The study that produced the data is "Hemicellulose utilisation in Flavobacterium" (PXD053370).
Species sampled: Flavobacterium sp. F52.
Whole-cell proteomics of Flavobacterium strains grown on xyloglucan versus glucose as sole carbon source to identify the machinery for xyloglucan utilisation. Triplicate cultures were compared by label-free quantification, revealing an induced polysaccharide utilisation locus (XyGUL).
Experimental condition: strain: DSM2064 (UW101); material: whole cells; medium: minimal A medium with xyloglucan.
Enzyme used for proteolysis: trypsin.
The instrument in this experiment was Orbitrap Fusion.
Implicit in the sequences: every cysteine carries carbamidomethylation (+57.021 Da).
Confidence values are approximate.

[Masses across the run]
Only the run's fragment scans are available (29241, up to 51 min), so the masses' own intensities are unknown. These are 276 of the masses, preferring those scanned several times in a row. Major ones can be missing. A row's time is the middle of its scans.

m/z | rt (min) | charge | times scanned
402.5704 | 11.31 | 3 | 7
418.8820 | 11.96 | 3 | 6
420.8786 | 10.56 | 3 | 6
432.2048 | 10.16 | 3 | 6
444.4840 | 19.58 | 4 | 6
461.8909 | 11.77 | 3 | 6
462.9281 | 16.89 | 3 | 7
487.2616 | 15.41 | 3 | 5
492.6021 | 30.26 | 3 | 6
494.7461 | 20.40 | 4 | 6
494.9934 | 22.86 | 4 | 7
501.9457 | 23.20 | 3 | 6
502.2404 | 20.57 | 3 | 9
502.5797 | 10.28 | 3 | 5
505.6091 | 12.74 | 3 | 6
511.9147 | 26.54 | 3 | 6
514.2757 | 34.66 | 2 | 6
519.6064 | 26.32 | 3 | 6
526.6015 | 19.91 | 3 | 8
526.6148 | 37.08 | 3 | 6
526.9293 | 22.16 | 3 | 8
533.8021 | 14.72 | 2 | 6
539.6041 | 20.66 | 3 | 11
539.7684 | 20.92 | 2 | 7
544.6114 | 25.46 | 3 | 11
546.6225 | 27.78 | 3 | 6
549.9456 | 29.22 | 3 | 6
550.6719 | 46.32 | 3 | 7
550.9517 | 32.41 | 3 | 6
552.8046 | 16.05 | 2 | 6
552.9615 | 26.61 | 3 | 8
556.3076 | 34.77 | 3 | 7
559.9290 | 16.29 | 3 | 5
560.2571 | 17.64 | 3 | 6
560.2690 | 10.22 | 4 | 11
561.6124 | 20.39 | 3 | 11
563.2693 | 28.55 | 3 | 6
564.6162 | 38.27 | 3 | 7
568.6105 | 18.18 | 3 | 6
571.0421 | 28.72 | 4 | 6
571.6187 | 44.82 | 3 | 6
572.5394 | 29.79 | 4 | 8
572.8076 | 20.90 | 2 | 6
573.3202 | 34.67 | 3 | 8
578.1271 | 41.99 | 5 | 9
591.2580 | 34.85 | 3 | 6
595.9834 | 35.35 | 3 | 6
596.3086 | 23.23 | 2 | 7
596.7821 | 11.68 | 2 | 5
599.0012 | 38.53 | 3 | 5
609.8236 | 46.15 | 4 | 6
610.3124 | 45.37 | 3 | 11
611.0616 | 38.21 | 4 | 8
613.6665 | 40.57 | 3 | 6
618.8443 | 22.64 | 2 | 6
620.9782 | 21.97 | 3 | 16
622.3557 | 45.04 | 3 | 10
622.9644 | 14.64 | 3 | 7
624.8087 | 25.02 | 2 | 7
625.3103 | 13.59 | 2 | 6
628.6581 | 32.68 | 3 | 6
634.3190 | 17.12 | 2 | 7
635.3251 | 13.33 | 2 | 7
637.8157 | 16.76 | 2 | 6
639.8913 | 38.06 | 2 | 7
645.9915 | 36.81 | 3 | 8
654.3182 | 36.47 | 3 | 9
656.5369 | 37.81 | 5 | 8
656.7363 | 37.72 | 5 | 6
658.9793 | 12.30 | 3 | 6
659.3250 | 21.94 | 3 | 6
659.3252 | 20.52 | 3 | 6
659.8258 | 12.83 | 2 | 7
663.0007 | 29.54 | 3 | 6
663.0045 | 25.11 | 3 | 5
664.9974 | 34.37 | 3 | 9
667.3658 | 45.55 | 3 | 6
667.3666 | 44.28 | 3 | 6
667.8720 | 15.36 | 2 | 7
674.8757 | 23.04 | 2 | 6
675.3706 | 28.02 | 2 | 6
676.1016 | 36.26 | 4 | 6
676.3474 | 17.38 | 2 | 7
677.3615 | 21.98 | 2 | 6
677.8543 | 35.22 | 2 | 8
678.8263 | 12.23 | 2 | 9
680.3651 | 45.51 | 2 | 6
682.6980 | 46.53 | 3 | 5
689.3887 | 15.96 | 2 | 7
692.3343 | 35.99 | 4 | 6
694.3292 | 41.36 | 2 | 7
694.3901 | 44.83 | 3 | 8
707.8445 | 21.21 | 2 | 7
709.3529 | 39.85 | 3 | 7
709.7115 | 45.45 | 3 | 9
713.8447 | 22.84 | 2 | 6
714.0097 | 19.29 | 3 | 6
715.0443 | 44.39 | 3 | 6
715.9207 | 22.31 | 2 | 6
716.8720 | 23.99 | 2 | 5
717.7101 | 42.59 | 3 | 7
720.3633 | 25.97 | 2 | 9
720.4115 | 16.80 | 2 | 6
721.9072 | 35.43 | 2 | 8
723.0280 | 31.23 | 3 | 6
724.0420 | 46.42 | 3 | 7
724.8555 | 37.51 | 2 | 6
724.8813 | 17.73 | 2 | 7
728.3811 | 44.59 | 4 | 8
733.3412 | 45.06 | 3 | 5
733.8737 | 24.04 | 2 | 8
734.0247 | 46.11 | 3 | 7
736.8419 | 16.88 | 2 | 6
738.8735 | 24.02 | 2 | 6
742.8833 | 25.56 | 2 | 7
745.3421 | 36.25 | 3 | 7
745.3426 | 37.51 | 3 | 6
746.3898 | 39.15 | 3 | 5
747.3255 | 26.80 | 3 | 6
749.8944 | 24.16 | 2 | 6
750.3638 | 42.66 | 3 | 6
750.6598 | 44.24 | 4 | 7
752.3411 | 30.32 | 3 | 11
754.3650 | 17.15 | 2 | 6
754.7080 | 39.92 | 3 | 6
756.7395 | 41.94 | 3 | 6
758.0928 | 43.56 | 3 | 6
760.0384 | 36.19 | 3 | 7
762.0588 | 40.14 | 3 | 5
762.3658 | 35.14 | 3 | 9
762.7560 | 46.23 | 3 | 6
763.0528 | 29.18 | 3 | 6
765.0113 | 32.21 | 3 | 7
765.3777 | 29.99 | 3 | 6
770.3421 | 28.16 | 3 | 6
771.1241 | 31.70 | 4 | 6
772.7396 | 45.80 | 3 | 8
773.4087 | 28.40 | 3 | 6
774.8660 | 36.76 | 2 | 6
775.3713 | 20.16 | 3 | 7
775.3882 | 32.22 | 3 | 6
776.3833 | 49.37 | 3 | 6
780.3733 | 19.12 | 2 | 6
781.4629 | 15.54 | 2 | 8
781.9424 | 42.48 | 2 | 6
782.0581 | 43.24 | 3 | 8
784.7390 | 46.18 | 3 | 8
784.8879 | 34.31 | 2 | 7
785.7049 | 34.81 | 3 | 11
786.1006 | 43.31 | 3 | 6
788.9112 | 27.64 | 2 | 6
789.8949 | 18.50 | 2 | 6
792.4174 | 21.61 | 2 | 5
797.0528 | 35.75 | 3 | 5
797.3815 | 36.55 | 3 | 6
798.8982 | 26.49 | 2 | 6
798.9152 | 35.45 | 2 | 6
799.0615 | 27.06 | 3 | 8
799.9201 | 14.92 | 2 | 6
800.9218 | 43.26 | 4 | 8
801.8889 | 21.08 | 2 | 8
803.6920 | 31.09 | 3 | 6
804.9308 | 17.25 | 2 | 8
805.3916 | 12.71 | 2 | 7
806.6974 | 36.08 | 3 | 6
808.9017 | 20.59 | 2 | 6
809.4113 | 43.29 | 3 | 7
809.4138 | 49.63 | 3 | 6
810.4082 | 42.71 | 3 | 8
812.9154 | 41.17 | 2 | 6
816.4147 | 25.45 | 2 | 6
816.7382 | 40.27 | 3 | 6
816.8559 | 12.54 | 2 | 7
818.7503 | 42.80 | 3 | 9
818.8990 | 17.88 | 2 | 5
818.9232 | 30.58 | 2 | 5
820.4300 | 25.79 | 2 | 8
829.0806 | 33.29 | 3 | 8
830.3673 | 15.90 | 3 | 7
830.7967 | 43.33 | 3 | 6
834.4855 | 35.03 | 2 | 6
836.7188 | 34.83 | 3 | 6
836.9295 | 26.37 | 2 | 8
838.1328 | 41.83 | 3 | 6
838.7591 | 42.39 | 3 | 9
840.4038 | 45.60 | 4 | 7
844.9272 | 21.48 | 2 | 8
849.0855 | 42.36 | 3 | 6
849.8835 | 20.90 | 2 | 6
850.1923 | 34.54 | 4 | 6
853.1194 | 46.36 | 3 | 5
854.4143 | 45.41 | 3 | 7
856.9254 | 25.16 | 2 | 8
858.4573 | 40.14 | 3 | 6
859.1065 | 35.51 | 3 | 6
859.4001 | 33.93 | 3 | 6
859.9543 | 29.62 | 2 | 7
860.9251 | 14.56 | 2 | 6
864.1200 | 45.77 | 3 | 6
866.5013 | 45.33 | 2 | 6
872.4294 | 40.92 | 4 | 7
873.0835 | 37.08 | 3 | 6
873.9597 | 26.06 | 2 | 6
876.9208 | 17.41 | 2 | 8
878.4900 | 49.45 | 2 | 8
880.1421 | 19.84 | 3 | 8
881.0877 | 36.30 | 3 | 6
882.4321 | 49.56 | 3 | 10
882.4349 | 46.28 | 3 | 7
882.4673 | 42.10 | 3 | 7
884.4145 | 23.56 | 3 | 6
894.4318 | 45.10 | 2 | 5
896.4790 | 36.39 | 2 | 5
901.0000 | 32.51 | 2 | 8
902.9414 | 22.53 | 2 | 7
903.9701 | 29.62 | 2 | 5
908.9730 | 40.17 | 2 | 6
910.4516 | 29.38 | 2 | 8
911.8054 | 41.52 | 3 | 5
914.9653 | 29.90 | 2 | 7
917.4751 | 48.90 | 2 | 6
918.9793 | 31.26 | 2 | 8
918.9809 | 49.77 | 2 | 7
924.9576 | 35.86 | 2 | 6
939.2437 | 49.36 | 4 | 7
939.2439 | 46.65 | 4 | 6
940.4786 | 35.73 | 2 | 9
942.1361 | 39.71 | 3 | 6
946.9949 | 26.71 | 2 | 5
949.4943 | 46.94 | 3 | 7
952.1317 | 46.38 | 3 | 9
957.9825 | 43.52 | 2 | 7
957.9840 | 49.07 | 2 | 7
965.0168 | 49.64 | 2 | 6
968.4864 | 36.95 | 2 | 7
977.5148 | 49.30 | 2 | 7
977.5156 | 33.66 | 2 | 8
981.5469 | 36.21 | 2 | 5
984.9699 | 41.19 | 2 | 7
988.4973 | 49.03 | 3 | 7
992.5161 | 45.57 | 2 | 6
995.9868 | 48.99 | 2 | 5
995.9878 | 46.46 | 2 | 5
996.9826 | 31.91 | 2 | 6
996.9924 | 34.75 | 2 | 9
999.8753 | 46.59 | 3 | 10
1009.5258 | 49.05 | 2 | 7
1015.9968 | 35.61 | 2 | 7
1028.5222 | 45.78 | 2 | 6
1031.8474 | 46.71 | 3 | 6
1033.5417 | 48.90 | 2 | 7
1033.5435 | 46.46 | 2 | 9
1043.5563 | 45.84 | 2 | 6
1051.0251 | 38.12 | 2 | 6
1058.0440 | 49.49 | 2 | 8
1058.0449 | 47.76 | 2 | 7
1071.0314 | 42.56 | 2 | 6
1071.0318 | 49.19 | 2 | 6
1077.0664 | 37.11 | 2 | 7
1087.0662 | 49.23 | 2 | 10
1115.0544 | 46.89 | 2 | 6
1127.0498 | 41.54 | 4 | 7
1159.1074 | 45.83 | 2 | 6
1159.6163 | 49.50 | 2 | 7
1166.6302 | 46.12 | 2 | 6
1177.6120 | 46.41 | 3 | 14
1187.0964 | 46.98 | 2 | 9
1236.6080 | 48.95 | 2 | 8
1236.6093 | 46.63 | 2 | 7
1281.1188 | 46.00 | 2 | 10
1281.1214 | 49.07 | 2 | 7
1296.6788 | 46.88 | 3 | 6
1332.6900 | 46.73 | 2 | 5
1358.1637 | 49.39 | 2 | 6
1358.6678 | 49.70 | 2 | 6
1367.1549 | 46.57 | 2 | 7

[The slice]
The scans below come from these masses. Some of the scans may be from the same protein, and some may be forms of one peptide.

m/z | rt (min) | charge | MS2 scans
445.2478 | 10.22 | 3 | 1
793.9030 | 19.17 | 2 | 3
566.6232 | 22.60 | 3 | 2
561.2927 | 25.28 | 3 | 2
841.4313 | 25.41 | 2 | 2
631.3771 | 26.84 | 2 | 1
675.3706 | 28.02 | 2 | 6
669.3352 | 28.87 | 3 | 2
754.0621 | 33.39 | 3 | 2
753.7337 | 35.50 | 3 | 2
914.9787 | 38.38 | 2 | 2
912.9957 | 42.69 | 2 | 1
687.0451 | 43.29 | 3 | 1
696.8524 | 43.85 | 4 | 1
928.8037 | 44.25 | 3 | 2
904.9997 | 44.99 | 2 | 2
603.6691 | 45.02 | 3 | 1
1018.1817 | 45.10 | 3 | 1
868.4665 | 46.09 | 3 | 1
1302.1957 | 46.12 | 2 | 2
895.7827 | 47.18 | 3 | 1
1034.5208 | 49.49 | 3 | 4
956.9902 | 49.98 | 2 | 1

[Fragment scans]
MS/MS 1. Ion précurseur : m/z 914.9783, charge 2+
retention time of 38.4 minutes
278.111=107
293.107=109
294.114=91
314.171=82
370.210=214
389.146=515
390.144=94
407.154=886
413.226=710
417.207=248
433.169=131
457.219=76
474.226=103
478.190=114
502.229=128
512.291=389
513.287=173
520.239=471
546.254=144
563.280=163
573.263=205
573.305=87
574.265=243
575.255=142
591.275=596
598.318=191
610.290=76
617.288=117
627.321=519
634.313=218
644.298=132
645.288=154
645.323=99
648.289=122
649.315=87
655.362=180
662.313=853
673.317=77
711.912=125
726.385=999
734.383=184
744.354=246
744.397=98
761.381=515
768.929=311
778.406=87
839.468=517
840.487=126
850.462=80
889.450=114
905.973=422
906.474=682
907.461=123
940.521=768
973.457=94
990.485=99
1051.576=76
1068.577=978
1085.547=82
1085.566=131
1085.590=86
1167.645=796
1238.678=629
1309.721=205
Leading candidate: EYNLAAVQTIVDVHTR
Estimated confidence: 99%
Explained peaks: internal YN at 278.11, internal VDV at 314.17, internal NLAA at 370.21, b3-H2O+ at 389.15, b3+ at 407.15, y3+ at 413.23, b4-H2O+ at 502.23, y4+ at 512.29, b4+ at 520.24, a5+ at 563.28, b5-H2O+ at 573.26, b5+ at 591.28, y5-NH3+ at 610.29, y5+ at 627.32, a6+ at 634.31, b6-H2O+ at 644.30, b6-NH3+ at 645.29, y12++ at 655.36, b6+ at 662.31, y13++ at 711.91, y6+ at 726.39, b7-NH3+ at 744.35, b7+ at 761.38, y14++ at 768.93, y7+ at 839.47, y15++ at 850.46, b8+ at 889.45, parent-H2O++ at 905.97, parent-NH3++ at 906.47, y8+ at 940.52, b9-NH3+ at 973.46, b9+ at 990.49, y9+ at 1068.58, b10-H2O+ at 1085.57, y10+ at 1167.65, y11+ at 1238.68, y12+ at 1309.72

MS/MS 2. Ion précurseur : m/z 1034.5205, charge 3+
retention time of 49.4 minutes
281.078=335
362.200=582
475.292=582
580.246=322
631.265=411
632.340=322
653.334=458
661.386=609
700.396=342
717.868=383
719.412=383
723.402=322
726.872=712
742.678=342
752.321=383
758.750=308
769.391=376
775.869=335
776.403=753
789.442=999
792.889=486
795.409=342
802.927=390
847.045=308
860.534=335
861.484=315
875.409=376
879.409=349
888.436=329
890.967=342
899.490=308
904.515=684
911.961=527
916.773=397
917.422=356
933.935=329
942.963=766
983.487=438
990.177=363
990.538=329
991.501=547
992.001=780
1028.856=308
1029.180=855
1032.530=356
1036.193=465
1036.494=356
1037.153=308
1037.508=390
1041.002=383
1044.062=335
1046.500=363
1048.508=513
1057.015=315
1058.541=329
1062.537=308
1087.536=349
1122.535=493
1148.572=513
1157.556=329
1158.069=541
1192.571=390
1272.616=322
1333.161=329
Leading candidate: QIHGLELIASENFVSDEVMEAAGSVLTNK
Estimated confidence: 90%
Explained peaks: y3+ at 362.20, y4+ at 475.29, b12++ at 653.33, y6+ at 661.39, y7-H2O+ at 700.40, b13-H2O++ at 717.87, b13++ at 726.87, y15++ at 775.87, b14++ at 776.40, y8+ at 789.44, b8+ at 904.52, b18++ at 991.50, b18++ 13C at 992.00, parent-NH3+++ at 1028.86, b19-NH3++ at 1048.51, b19++ at 1057.02, b22++ at 1192.57

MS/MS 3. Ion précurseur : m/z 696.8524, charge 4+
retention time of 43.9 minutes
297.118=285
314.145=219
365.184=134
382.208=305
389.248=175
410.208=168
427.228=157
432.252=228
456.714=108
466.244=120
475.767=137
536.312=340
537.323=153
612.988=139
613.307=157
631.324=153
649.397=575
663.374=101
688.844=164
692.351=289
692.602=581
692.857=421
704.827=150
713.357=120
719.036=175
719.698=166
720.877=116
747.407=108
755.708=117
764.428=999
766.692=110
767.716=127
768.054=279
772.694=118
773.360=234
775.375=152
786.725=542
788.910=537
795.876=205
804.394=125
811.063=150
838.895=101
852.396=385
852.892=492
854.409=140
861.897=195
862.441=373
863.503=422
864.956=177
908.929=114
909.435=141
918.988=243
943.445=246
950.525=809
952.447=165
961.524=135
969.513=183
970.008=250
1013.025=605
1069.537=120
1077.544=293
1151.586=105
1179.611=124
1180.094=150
Leading candidate: QANIGFESTLFHDFNLSVDLFNKK
Estimated confidence: 99%
Explained peaks: b3-NH3+ at 297.12, b3+ at 314.15, y3+ at 389.25, b4-NH3+ at 410.21, b4+ at 427.23, y7++ at 432.25, b5-H2O+ at 466.24, y8++ at 475.77, y4+ at 536.31, y15+++ at 612.99, b6-H2O+ at 613.31, b6+ at 631.32, y5+ at 649.40, parent-H2O++++ at 692.35, parent-NH3++++ at 692.60, parent-NH3++++ 13C at 692.86, y6-NH3+ at 747.41, y6+ at 764.43, y19+++ at 767.72, y19+++ 13C at 768.05, y20+++ at 786.73, y13++ at 788.91, b14-NH3++ at 795.88, b14++ at 804.39, b15-H2O++ at 852.40, b15-NH3++ at 852.89, y14++ at 862.44, y7+ at 863.50, b16-H2O++ at 908.93, b16-NH3++ at 909.44, y15++ at 918.99, y8+ at 950.53, b17-H2O++ at 952.45, y16++ at 969.51, y16++ 13C at 970.01, y17++ at 1013.03, y18++ at 1077.54, y20++ at 1179.61

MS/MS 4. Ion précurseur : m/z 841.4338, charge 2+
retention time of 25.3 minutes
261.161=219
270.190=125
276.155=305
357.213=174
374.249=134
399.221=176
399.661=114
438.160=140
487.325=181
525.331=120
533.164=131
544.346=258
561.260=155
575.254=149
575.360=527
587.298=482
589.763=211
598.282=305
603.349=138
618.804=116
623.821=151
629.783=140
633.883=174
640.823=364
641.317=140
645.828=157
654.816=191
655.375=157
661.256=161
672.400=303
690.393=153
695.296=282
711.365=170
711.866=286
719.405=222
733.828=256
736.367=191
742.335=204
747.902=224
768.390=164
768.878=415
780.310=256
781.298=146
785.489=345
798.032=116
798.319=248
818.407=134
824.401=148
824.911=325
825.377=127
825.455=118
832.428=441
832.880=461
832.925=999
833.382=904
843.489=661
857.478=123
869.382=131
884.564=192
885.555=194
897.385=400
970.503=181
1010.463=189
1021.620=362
Leading candidate: GMDNDKHVLQGLINK
Estimated confidence: 99%
Explained peaks: y3-NH3+ at 357.21, b7++ at 399.66, y4+ at 487.33, b5+ at 533.16, y5+ at 544.35, b10-NH3++ at 561.26, y10++ at 575.36, b11-NH3++ at 589.76, b11++ at 598.28, b12-H2O++ at 645.83, b12++ at 654.82, y6-NH3+ at 655.38, b6+ at 661.26, y6+ at 672.40, b13++ at 711.37, b13++ 13C at 711.87, b14++ at 768.39, b7-H2O+ at 780.31, b7-NH3+ at 781.30, y7+ at 785.49, b7+ at 798.32, parent-H2O++ at 832.43, parent-NH3++ at 832.93, y8+ at 884.56, b8+ at 897.39, b9+ at 1010.46, y9+ at 1021.62

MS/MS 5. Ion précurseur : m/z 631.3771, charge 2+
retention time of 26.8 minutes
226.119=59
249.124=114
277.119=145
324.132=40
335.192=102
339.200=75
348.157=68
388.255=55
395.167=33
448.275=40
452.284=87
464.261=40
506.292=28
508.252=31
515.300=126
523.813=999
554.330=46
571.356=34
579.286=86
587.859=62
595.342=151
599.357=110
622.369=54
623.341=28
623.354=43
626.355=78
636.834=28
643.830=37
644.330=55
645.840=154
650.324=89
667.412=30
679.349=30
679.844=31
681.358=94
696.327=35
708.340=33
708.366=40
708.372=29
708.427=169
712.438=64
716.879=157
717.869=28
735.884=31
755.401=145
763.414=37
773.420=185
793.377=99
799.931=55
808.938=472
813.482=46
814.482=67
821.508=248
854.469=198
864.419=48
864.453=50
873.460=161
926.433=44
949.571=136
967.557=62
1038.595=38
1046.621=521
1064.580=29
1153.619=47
Leading candidate: SKPQIIFITSK
Estimated confidence: 99%
Protein: LytTR family two component transcriptional regulator (yehT_6, A0A1G5GVA4, Flavobacterium anhuiense)
Explained peaks: internal PQ at 226.12, y3+ at 335.19, internal PQI at 339.20, y4+ at 448.28, internal PQII at 452.28, b9-NH3++ at 506.29, y9-NH3++ at 515.30, y9++ at 523.81, b5+ at 554.33, y10++ at 587.86, y5+ at 595.34, internal PQIIF at 599.36, parent-H2O++ at 622.37, b6+ at 667.41, y6+ at 708.43, internal PQIIFI at 712.44, b7+ at 814.48, y7+ at 821.51, y8+ at 949.57, y9+ at 1046.62
Likely also present: FEALAAHDAIVETHGALK/3 at m/z 631.67, with b2+ at 277.12, b3+ at 348.16, y4+ at 388.26, y6+ at 626.36, y7+ at 755.40, y8+ at 854.47, b9+ at 926.43, y9+ at 967.56, y10+ at 1038.60, y11+ at 1153.62

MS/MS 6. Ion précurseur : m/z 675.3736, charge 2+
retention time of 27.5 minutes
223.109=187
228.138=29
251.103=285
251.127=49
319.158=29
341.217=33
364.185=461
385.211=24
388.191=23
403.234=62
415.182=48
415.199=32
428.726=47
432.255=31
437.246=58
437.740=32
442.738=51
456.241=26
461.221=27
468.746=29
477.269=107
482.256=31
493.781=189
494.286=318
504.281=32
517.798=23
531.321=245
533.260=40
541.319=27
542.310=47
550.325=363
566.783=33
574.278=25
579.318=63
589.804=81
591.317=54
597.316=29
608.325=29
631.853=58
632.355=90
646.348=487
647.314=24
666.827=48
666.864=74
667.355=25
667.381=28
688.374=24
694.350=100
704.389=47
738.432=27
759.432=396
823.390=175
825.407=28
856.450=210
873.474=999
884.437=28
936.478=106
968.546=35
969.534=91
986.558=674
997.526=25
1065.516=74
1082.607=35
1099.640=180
Leading candidate: SYIINIDKVER
Estimated confidence: 99%
Protein: LytTR family two component transcriptional regulator (yehT_6, A0A1G5GVA4, Flavobacterium anhuiense)
Explained peaks: a2+ at 223.11, b2+ at 251.10, internal IIN at 341.22, b3+ at 364.19, y7-NH3++ at 428.73, y7++ at 437.25, internal INID at 456.24, b4+ at 477.27, y8++ at 493.78, internal YIIN at 504.28, y4+ at 531.32, y9-H2O++ at 541.32, y9++ at 550.33, b5-NH3+ at 574.28, b10-H2O++ at 579.32, b5+ at 591.32, y10++ at 631.85, y10++ 13C at 632.36, y5+ at 646.35, parent-NH3++ at 666.86, b6+ at 704.39, y6+ at 759.43, y7-NH3+ at 856.45, y7+ at 873.47, y8-H2O+ at 968.55, y8-NH3+ at 969.53, y8+ at 986.56, y9-NH3+ at 1082.61, y9+ at 1099.64

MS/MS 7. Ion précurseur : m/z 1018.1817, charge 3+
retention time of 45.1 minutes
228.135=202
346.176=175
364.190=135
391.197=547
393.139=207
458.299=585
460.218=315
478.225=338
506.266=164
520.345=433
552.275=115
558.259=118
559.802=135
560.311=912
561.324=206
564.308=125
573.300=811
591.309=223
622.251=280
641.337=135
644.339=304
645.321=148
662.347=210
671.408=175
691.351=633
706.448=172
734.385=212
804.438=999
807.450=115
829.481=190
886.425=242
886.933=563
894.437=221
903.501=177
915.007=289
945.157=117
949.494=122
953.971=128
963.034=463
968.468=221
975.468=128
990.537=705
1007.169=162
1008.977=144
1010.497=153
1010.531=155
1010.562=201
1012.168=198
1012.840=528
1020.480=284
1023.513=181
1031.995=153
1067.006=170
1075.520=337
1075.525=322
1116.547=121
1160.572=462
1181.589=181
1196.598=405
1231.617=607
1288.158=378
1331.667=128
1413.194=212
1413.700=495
Leading candidate: NIYSIAAGIAHGLGYGDNFQSVLMSNAIR
Estimated confidence: 99%
Protein: Glycerol-3-phosphate dehydrogenase (gpsA, A0A1G5CGL1, Flavobacterium anhuiense)
Explained peaks: b2+ at 228.14, y6++ at 346.18, b3+ at 391.20, internal GYGD at 393.14, b4-H2O+ at 460.22, b4+ at 478.23, y10++ at 559.80, y5+ at 560.31, b5-H2O+ at 573.30, b5+ at 591.31, b6-H2O+ at 644.34, b6-NH3+ at 645.32, b6+ at 662.35, y6+ at 691.35, y7+ at 804.44, y16++ at 886.43, b18++ at 894.44, b9+ at 903.50, y9+ at 990.54, parent-H2O+++ at 1012.17, b20++ at 1032.00, b21-NH3++ at 1067.01, b21++ at 1075.52, y20++ at 1075.53, b22-NH3++ at 1116.55, y22++ at 1160.57, b23++ at 1181.59, y24++ at 1231.62, y25++ at 1288.16, y26++ at 1331.67, y27++ at 1413.19, y27++ 13C at 1413.70

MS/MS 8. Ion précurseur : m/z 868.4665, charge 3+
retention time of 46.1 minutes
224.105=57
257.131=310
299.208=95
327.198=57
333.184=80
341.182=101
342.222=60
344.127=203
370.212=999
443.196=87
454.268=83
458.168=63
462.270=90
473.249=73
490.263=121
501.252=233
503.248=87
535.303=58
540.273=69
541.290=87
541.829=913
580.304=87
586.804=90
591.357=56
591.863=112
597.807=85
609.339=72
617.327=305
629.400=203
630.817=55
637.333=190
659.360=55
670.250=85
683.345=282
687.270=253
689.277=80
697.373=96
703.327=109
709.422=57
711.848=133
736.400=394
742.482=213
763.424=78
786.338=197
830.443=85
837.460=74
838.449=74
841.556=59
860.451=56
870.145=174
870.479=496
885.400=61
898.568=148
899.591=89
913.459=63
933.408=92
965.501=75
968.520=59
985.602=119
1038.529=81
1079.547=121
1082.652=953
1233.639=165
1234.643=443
Leading candidate: GVGIYFVTQNPMDVPSGVLAQLGLK
Estimated confidence: 70%
Competing matches: GVGLYFVTQNPMDVPSGVLAQLGLK [25%]
Protein: Putative ATPase (NU08_1500, A0A444W0E2, Flavobacterium anhuiense)
Explained peaks (first sequence): y3-H2O+ at 299.21, b4+ at 327.20, internal VPSG at 341.18, internal PMD at 344.13, internal PMDV at 443.20, internal PSGVL at 454.27, internal NPMD at 458.17, a5+ at 462.27, b5+ at 490.26, y11++ at 541.83, y12++ at 591.36, a6+ at 609.34, y6+ at 629.40, b6+ at 637.33, b7+ at 736.40, y7+ at 742.48, y8+ at 841.56, y9+ at 898.57, b9+ at 965.50, y10+ at 985.60, b10+ at 1079.55, y11+ at 1082.65

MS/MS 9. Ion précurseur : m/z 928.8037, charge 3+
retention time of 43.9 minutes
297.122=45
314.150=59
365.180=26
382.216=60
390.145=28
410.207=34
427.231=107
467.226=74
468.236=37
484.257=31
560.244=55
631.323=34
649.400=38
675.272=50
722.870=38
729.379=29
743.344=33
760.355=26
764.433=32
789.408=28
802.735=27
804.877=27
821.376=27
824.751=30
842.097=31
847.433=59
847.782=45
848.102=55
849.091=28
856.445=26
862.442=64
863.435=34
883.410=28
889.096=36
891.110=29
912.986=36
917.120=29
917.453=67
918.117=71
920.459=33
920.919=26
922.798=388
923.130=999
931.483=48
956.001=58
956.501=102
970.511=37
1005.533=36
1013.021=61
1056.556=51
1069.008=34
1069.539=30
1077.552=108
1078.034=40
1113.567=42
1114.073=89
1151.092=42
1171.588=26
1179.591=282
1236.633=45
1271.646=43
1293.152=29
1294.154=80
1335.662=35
Same neutral mass as scan 3, in a different charge state and at about the same time. The peaks in common include scan 3's b4+, b6+, y5+, y6+, y14++, y17++, y18++ and y20++.
Leading candidate: QANIGFESTLFHDFNLSVDLFNKK
Estimated confidence: 90%
Explained peaks: b3-NH3+ at 297.12, b3+ at 314.15, b4-NH3+ at 410.21, b4+ at 427.23, b5-NH3+ at 467.23, b5+ at 484.26, b6+ at 631.32, y5+ at 649.40, b7-NH3+ at 743.34, b7+ at 760.36, y6+ at 764.43, y14++ at 862.44, parent-H2O+++ at 922.80, parent-NH3+++ at 923.13, y17++ at 1013.02, y18++ at 1077.55, y19++ at 1151.09, y20++ at 1179.59, y22++ at 1293.15

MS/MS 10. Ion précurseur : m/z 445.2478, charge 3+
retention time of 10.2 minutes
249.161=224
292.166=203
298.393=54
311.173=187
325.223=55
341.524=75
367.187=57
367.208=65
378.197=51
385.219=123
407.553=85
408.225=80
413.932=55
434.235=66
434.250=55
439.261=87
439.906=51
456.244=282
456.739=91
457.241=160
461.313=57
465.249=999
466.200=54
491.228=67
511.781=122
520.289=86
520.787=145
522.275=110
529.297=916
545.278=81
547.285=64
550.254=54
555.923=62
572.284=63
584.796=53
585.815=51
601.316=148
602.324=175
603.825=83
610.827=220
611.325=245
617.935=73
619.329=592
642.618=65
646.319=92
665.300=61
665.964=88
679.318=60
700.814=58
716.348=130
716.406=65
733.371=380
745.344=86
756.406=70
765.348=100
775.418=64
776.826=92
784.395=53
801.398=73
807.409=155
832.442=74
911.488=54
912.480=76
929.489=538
Leading candidate: IYKPVNPHTHK
Estimated confidence: 99%
Explained peaks: a2+ at 249.16, internal YK at 292.17, internal KPV at 325.22, y6++ at 367.19, y3-H2O+ at 367.21, y3+ at 385.22, y10+++ at 407.55, internal PVNP at 408.23, internal KPVN at 439.26, y8-H2O++ at 456.24, y8-NH3++ at 456.74, y8++ at 465.25, y9-H2O++ at 520.29, y9-NH3++ at 520.79, y4+ at 522.28, y9++ at 529.30, internal PVNPH at 545.28, y5-H2O+ at 601.32, y10++ at 610.83, y10++ 13C at 611.33, y5+ at 619.33, y6-NH3+ at 716.35, y6+ at 733.37, y7+ at 832.44, y8-H2O+ at 911.49, y8+ at 929.49

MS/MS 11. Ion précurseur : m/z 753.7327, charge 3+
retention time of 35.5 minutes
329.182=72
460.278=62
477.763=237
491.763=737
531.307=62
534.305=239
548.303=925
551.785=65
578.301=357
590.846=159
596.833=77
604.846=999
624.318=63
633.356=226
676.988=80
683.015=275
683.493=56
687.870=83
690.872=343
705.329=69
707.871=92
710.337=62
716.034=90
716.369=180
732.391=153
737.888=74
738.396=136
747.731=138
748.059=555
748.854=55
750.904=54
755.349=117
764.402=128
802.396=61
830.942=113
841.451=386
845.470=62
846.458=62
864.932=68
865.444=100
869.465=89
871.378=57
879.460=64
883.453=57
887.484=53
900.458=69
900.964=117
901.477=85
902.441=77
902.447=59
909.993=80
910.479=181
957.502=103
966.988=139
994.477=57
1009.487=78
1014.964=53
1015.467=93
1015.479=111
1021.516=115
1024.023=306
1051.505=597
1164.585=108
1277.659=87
Leading candidate: LVNNHPGLHLIGDFSNAIEAK
Estimated confidence: 99%
Protein: LytTR family two component transcriptional regulator (yehT_6, A0A1G5GVA4, Flavobacterium anhuiense)
Explained peaks: y3-H2O+ at 329.18, y4+ at 460.28, b9++ at 491.76, y5+ at 531.31, b10++ at 548.30, b5+ at 578.30, b11++ at 604.85, b12++ at 633.36, y19+++ at 683.02, b13++ at 690.87, y13++ at 707.87, y20+++ at 716.03, y20+++ 13C at 716.37, b7+ at 732.39, parent-H2O+++ at 747.73, parent-NH3+++ at 748.06, b14++ at 764.40, y16++ at 841.45, b8+ at 845.47, b16++ at 864.93, y8+ at 879.46, b17++ at 900.46, y17-H2O++ at 900.96, y17-NH3++ at 901.48, y17++ at 909.99, y18++ at 966.99, y9+ at 994.48, b19++ at 1021.52, y19++ at 1024.02, y10+ at 1051.51, y11+ at 1164.59, y12+ at 1277.66

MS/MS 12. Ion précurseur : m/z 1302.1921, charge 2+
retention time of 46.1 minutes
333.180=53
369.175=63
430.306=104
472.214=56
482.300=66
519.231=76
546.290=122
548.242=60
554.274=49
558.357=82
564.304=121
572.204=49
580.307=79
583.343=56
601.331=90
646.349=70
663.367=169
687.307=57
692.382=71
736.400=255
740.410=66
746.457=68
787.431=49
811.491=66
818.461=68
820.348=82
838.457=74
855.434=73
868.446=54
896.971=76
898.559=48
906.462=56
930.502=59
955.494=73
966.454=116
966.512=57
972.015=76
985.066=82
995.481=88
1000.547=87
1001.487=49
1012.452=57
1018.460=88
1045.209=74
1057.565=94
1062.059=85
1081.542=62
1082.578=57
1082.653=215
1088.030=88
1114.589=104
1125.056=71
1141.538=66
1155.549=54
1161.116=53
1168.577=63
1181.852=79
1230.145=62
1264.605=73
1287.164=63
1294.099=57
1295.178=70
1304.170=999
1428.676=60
Leading candidate: GVGIYFVTQNPMDVPSGVLAQLGLK
Estimated confidence: 65%
Competing matches: GVGLYFVTQNPMDVPSGVLAQLGLK [25%]
Protein: Putative ATPase (NU08_1500, A0A444W0E2, Flavobacterium anhuiense)
Explained peaks (first sequence): y4+ at 430.31, y5+ at 558.36, b7+ at 736.40, y9+ at 898.56, y20++ at 1057.57, y11+ at 1082.65

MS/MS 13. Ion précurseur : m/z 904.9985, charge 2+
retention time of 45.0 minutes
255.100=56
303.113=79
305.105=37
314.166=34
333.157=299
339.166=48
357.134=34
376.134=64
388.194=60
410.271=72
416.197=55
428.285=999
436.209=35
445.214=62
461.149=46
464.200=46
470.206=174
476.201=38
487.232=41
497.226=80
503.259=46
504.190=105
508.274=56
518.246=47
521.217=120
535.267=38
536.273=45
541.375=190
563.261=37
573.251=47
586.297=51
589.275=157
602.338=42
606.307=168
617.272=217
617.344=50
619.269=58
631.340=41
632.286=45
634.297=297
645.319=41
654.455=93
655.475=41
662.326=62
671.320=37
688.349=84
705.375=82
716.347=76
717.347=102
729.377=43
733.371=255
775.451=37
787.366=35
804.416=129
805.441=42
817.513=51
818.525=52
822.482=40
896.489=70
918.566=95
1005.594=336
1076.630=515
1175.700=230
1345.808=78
Leading candidate: AFNMGLVASTYLLPLAK
Estimated confidence: 99%
Explained peaks: internal NMG at 303.11, b3+ at 333.16, internal NMGL at 416.20, y4+ at 428.29, b4+ at 464.20, b5-NH3+ at 504.19, b5+ at 521.22, y5+ at 541.38, a6+ at 606.31, b6-NH3+ at 617.27, b6+ at 634.30, y6+ at 654.46, a7+ at 705.38, b7-NH3+ at 716.35, b7+ at 733.37, b8-NH3+ at 787.37, b8+ at 804.42, y7+ at 817.51, parent-NH3++ at 896.49, y8+ at 918.57, y9+ at 1005.59, y10+ at 1076.63, y11+ at 1175.70, y13+ at 1345.81

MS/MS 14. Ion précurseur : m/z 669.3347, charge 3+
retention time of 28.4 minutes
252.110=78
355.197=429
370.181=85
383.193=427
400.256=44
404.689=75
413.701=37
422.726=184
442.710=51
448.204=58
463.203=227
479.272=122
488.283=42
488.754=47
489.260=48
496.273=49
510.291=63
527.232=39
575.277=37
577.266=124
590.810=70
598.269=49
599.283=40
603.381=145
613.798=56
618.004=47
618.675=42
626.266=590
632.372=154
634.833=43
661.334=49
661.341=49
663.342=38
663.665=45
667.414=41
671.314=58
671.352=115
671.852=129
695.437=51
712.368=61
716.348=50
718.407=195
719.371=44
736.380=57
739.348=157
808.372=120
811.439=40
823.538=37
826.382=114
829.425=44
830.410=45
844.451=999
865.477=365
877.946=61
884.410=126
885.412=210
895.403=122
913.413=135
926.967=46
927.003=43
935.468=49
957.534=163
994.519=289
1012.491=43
Leading candidate: HNPNYLSSVEFDTNKLK
Estimated confidence: 99%
Protein: Glycerol-3-phosphate dehydrogenase (gpsA, A0A1G5CGL1, Flavobacterium anhuiense)
Explained peaks: b2+ at 252.11, b6++ at 370.18, b7-H2O++ at 404.69, b8-H2O++ at 448.20, b4+ at 463.20, y8-H2O++ at 488.75, y8-H2O++ 13C at 489.26, internal PNYLS at 575.28, y10++ at 590.81, a5+ at 598.27, y5+ at 603.38, b5+ at 626.27, parent-NH3+++ at 663.67, y6+ at 718.41, b6+ at 739.35, b7-H2O+ at 808.37, b7+ at 826.38, y14++ at 829.43, y7+ at 865.48, y15++ at 877.95, b8-H2O+ at 895.40, b8+ at 913.41, y8+ at 994.52, b9+ at 1012.49

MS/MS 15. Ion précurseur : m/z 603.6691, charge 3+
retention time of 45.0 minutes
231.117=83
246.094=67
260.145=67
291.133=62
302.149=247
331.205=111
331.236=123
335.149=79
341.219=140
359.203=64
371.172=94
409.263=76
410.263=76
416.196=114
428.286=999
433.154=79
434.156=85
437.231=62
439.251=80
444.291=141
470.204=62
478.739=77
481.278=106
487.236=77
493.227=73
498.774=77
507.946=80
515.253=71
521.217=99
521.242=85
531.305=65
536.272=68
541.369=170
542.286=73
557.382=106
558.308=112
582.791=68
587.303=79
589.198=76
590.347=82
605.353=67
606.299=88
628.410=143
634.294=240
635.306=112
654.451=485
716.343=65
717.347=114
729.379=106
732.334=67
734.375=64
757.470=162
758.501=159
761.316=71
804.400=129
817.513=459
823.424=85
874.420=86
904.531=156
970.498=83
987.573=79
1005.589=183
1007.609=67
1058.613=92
The same neutral mass as scan 13, in a different charge state and at about the same time. Shared peaks include that scan's b5+, b6+, b8+, y4+, y5+, y6+, y7+ and y9+.
Leading candidate: AFNMGLVASTYLLPLAK
Estimated confidence: 99%
Explained peaks: internal MGL at 302.15, y3+ at 331.24, internal GLVA at 341.22, y7++ at 409.26, internal NMGL at 416.20, y4+ at 428.29, b5+ at 521.22, y5+ at 541.37, b6+ at 634.29, y6+ at 654.45, b7-NH3+ at 716.34, b8+ at 804.40, y7+ at 817.51, b9-NH3+ at 874.42, y9-H2O+ at 987.57, y9+ at 1005.59, y10-H2O+ at 1058.61

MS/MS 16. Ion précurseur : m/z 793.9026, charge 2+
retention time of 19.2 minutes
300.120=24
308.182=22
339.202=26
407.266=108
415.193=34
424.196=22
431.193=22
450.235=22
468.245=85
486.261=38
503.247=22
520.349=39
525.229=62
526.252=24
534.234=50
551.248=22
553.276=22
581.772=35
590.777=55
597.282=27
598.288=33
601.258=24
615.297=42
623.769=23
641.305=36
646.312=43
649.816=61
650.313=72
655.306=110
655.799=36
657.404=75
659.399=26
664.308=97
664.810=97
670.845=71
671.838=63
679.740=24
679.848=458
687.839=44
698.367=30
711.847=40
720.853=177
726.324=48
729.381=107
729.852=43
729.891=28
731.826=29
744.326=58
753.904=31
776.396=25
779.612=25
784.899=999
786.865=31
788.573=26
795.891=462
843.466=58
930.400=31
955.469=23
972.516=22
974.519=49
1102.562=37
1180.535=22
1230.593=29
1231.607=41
Leading candidate: EVKEEEGEHIFIK
Estimated confidence: 90%
Explained peaks: b3-H2O+ at 339.20, y3+ at 407.27, b4-H2O+ at 468.25, b4+ at 486.26, y4+ at 520.35, b9-H2O++ at 525.23, b9++ at 534.23, b10-H2O++ at 581.77, b10++ at 590.78, b5-H2O+ at 597.28, b5+ at 615.30, b11-H2O++ at 655.31, b11-NH3++ at 655.80, y5+ at 657.40, b11++ at 664.31, b11++ 13C at 664.81, y11-H2O++ at 670.85, y11++ at 679.85, b12-H2O++ at 711.85, b12++ at 720.85, b6-H2O+ at 726.32, y12++ at 729.38, parent-H2O++ at 784.90, y7+ at 843.47, b8+ at 930.40, y8-NH3+ at 955.47, y8+ at 972.52, b10+ at 1180.54, y10+ at 1230.59, y10+ 13C at 1231.61

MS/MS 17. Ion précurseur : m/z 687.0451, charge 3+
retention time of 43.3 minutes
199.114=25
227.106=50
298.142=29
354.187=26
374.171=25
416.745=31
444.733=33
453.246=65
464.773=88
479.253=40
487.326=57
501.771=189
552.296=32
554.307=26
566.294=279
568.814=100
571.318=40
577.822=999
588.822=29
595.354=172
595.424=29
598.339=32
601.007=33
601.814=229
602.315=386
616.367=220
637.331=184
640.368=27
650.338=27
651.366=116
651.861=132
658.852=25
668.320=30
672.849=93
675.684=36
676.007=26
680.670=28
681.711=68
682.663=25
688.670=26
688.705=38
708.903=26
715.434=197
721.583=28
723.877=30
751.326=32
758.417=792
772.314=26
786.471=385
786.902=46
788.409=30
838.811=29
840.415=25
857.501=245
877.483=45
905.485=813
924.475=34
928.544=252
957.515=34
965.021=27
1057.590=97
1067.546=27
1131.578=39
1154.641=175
Leading candidate: RPIEVYFPEAAAVENLLK
Estimated confidence: 99%
Explained peaks: internal FPE at 374.17, b7-NH3++ at 444.73, b7++ at 453.25, y9++ at 464.77, b4-NH3+ at 479.25, y4+ at 487.33, b8++ at 501.77, b9++ at 566.29, y11-H2O++ at 568.81, y11++ at 577.82, b5+ at 595.35, b10++ at 601.81, internal PIEVY at 602.32, y5+ at 616.37, b11++ at 637.33, b12++ at 672.85, y6+ at 715.43, y13-H2O++ at 723.88, b6+ at 758.42, y7+ at 786.47, b14++ at 786.90, y8+ at 857.50, b7+ at 905.49, y9+ at 928.54, y10+ at 1057.59, b9+ at 1131.58, y11+ at 1154.64

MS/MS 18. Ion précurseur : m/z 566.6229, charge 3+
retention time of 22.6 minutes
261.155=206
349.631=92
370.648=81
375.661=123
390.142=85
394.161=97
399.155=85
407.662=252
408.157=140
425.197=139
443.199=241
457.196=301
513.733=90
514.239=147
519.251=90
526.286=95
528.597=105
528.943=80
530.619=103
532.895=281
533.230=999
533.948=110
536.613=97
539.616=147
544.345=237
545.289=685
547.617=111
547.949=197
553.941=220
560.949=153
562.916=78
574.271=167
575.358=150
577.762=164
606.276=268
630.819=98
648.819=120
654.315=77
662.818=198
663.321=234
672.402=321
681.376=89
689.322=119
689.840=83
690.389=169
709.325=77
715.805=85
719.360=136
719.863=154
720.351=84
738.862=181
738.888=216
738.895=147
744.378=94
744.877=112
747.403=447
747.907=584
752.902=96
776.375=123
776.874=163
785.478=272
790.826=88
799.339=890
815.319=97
Relative to scan 4, this peptide measures about 15.99 Da heavier. Recurring here: that scan's y5+, y6+, y7+ and y10++. Shifted by that mass, divided by the ion's charge: that scan's b7++ to 407.66, b11++ to 606.28, b12++ to 662.82, b13++ to 719.36, b14++ to 776.38.
Leading candidate: GM[Oxidation]DNDKHVLQGLINK
Estimated confidence: 99%
Explained peaks: y2+ at 261.16, b7++ at 407.66, b8++ at 457.20, b9++ at 513.73, y5+ at 544.35, parent-CH4SO+++ at 545.29, y14+++ at 547.62, y14+++ 13C at 547.95, parent-NH3+++ at 560.95, y10++ at 575.36, b10++ at 577.76, b11++ at 606.28, b12-NH3++ at 654.32, b12++ at 662.82, b12++ 13C at 663.32, y6+ at 672.40, y12-NH3++ at 681.38, b13++ at 719.36, b13++ 13C at 719.86, y13-NH3++ at 738.90, y13++ at 747.40, y13++ 13C at 747.91, b14++ at 776.38, b14++ 13C at 776.87, y7+ at 785.48

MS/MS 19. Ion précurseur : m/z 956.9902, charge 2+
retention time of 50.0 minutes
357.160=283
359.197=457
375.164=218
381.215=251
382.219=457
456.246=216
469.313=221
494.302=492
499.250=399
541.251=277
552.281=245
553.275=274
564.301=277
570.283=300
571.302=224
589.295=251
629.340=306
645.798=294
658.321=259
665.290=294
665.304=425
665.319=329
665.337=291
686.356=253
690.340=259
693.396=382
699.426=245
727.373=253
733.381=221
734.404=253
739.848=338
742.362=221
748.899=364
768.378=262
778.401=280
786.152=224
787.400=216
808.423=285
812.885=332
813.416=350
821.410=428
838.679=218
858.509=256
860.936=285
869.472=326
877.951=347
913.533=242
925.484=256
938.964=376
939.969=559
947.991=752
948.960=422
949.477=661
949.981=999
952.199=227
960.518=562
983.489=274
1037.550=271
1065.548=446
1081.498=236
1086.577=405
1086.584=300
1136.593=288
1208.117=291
Leading candidate: unidentified

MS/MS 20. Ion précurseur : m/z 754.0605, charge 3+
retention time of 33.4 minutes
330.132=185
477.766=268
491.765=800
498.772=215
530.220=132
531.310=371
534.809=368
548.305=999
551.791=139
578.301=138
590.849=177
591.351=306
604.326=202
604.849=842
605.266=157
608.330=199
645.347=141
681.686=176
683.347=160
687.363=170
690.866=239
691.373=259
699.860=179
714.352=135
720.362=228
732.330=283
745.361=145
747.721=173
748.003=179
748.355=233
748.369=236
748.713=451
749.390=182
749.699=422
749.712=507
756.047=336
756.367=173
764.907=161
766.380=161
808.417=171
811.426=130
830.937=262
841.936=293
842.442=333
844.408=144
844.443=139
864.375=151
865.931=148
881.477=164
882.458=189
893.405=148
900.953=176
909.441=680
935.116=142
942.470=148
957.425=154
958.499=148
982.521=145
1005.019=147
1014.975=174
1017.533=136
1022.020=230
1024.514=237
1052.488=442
Against scan 11, this peptide measures about 0.98 Da heavier. Recurring here: that scan's b5+, b9++, b10++, b11++, b13++ and y5+. Moved by the same mass, divided by the ion's charge: scan 11's b17++ to 900.95, b19++ to 1022.02, y10+ to 1052.49, y16++ to 841.94, y19++ to 1024.51.
Leading candidate: LVNNHPGLHLIGDFSN[Deamidated]AIEAK
Estimated confidence: 70%
Protein: LytTR family two component transcriptional regulator (yehT_6, A0A1G5GVA4, Flavobacterium anhuiense), if the peptide is right
Explained peaks: b9++ at 491.77, y5+ at 531.31, b10++ at 548.31, b5+ at 578.30, b11++ at 604.85, y19+++ at 683.35, b13++ at 690.87, b13++ 13C at 691.37, y14++ at 764.91, y16++ at 841.94, y16++ 13C at 842.44, b17++ at 900.95, b9+ at 982.52, b19++ at 1022.02, y19++ at 1024.51, y10+ at 1052.49

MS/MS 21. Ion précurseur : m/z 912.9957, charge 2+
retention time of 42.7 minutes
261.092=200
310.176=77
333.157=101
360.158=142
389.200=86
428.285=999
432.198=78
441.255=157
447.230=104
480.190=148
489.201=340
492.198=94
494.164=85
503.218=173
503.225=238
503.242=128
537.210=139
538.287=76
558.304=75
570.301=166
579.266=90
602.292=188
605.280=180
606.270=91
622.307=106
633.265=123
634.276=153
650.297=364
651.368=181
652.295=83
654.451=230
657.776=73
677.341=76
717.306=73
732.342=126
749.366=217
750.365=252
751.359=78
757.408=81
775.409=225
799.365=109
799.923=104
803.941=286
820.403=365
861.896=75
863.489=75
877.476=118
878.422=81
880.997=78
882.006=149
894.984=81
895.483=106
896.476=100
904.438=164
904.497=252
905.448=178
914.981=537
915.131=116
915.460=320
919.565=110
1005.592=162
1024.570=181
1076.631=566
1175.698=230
Compared with scan 15, this peptide measures about 15.99 Da heavier. Recurring here: that scan's y4+, y6+ and y9+. Moved by the same mass: scan 15's b5+ to 537.21, b6+ to 650.30, b8+ to 820.40.
Leading candidate: AFNM[Oxidation]GLVASTYLLPLAK
Estimated confidence: 99%
Explained peaks: b3+ at 333.16, y4+ at 428.29, b4+ at 480.19, b5+ at 537.21, b6-NH3+ at 633.27, b6+ at 650.30, y6+ at 654.45, b7-NH3+ at 732.34, b7+ at 749.37, y15++ at 803.94, b8+ at 820.40, y16++ at 877.48, parent-CH4SO++ at 881.00, y9+ at 1005.59, y10+ at 1076.63, y11+ at 1175.70

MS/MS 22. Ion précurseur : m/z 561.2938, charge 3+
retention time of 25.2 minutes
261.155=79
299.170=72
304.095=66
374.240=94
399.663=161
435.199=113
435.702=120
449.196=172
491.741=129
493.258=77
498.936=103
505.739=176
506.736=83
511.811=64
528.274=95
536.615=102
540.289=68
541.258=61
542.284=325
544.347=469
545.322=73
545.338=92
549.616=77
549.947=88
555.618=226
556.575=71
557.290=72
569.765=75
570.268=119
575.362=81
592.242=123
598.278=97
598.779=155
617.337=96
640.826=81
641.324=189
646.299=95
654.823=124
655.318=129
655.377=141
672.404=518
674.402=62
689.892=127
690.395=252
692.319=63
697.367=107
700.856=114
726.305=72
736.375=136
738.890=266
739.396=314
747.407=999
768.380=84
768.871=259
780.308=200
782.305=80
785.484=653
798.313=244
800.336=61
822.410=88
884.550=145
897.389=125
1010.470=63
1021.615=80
Same neutral mass as scan 4, at another charge and at about the same time. The peaks in common include scan 4's b12++, b14++, y5+, y6+, y7+, y8+, y9+ and y10++.
Leading candidate: GMDNDKHVLQGLINK
Estimated confidence: 99%
Explained peaks: y2+ at 261.16, internal LQG at 299.17, b3+ at 304.10, y3+ at 374.24, b7++ at 399.66, b8++ at 449.20, b9++ at 505.74, y14+++ at 542.28, y5+ at 544.35, parent-NH3+++ at 555.62, b10++ at 569.77, y10++ at 575.36, b11++ at 598.28, b12-NH3++ at 646.30, b12++ at 654.82, y6-NH3+ at 655.38, y6+ at 672.40, y12++ at 689.89, y13-NH3++ at 738.89, y13-NH3++ 13C at 739.40, y13++ at 747.41, b14++ at 768.38, b7-H2O+ at 780.31, y7+ at 785.48, b7+ at 798.31, y8+ at 884.55, b8+ at 897.39, b9+ at 1010.47, y9+ at 1021.62

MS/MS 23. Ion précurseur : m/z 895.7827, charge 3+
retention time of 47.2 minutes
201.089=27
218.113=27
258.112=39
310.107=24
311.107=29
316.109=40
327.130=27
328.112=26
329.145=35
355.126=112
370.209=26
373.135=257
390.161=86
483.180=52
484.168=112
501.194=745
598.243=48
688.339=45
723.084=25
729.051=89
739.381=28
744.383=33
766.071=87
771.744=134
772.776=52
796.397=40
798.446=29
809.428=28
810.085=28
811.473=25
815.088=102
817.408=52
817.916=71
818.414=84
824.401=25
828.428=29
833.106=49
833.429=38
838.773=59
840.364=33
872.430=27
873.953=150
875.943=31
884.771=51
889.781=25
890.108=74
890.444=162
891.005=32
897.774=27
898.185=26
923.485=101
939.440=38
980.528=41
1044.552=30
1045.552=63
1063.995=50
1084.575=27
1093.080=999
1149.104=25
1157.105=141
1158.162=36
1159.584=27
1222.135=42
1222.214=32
Leading candidate: GDAEQPELVIFIDEAHLIFNEASK
Estimated confidence: 90%
Protein: Putative ATPase (NU08_1500, A0A444W0E2, Flavobacterium anhuiense)
Explained peaks: internal AEQ at 329.15, b4-H2O+ at 355.13, b4+ at 373.14, b5-H2O+ at 483.18, b5-NH3+ at 484.17, b5+ at 501.19, b6+ at 598.24, y14++ at 817.41, y14++ 13C at 817.92, y14++ 13C2 at 818.41, b8+ at 840.36, y15++ at 873.95, parent-H2O+++ at 889.78, parent-NH3+++ at 890.11, parent-NH3+++ 13C at 890.44, y16++ at 923.49, b9+ at 939.44, y18++ at 1044.55, y19-NH3++ at 1084.58, y19++ at 1093.08, y20++ at 1157.11

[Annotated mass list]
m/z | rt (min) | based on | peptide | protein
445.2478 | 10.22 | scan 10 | IYKPVNPHTHK | -
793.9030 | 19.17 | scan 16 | EVKEEEGEHIFIK | -
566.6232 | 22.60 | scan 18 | GM[Oxidation]DNDKHVLQGLINK | -
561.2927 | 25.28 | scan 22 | GMDNDKHVLQGLINK | -
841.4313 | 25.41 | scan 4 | GMDNDKHVLQGLINK | -
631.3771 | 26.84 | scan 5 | SKPQIIFITSK | LytTR family two component transcriptional regulator (A0A1G5GVA4)
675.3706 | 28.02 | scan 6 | SYIINIDKVER | LytTR family two component transcriptional regulator (A0A1G5GVA4)
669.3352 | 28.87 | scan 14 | HNPNYLSSVEFDTNKLK | gpsA
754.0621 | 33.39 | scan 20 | LVNNHPGLHLIGDFSN[Deamidated]AIEAK (uncertain) | LytTR family two component transcriptional regulator (A0A1G5GVA4), if the peptide is right
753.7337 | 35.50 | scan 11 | LVNNHPGLHLIGDFSNAIEAK | LytTR family two component transcriptional regulator (A0A1G5GVA4)
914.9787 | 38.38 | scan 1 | EYNLAAVQTIVDVHTR | -
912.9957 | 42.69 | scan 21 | AFNM[Oxidation]GLVASTYLLPLAK | -
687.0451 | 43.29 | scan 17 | RPIEVYFPEAAAVENLLK | -
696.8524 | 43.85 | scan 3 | QANIGFESTLFHDFNLSVDLFNKK | -
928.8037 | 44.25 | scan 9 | QANIGFESTLFHDFNLSVDLFNKK | -
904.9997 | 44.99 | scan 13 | AFNMGLVASTYLLPLAK | -
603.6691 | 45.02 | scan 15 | AFNMGLVASTYLLPLAK | -
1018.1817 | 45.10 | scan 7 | NIYSIAAGIAHGLGYGDNFQSVLMSNAIR | gpsA
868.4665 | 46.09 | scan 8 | GVGIYFVTQNPMDVPSGVLAQLGLK (I or L uncertain) | Putative ATPase (A0A444W0E2)
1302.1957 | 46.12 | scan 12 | GVGIYFVTQNPMDVPSGVLAQLGLK (I or L uncertain) | Putative ATPase (A0A444W0E2)
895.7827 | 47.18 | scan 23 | GDAEQPELVIFIDEAHLIFNEASK | Putative ATPase (A0A444W0E2)
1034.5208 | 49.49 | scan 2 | QIHGLELIASENFVSDEVMEAAGSVLTNK | -
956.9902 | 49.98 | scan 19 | unknown | -

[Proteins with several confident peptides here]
- Scans 5, 6 and 11: 3 peptides of LytTR family two component transcriptional regulator (yehT_6, A0A1G5GVA4, Flavobacterium anhuiense). These scans cover residues 21-41, 72-82 and 191-201 of its 232 residues. Scan 20 may belong here too.
- Scans 7 and 14: 2 peptides of Glycerol-3-phosphate dehydrogenase (gpsA, A0A1G5CGL1, Flavobacterium anhuiense). These scans cover residues 48-64 and 195-223 of its 331 residues.
- Scans 8, 12 and 23: 2 peptides of Putative ATPase (NU08_1500, A0A444W0E2, Flavobacterium anhuiense). These scans cover residues 278-301 and 318-342 of its 505 residues.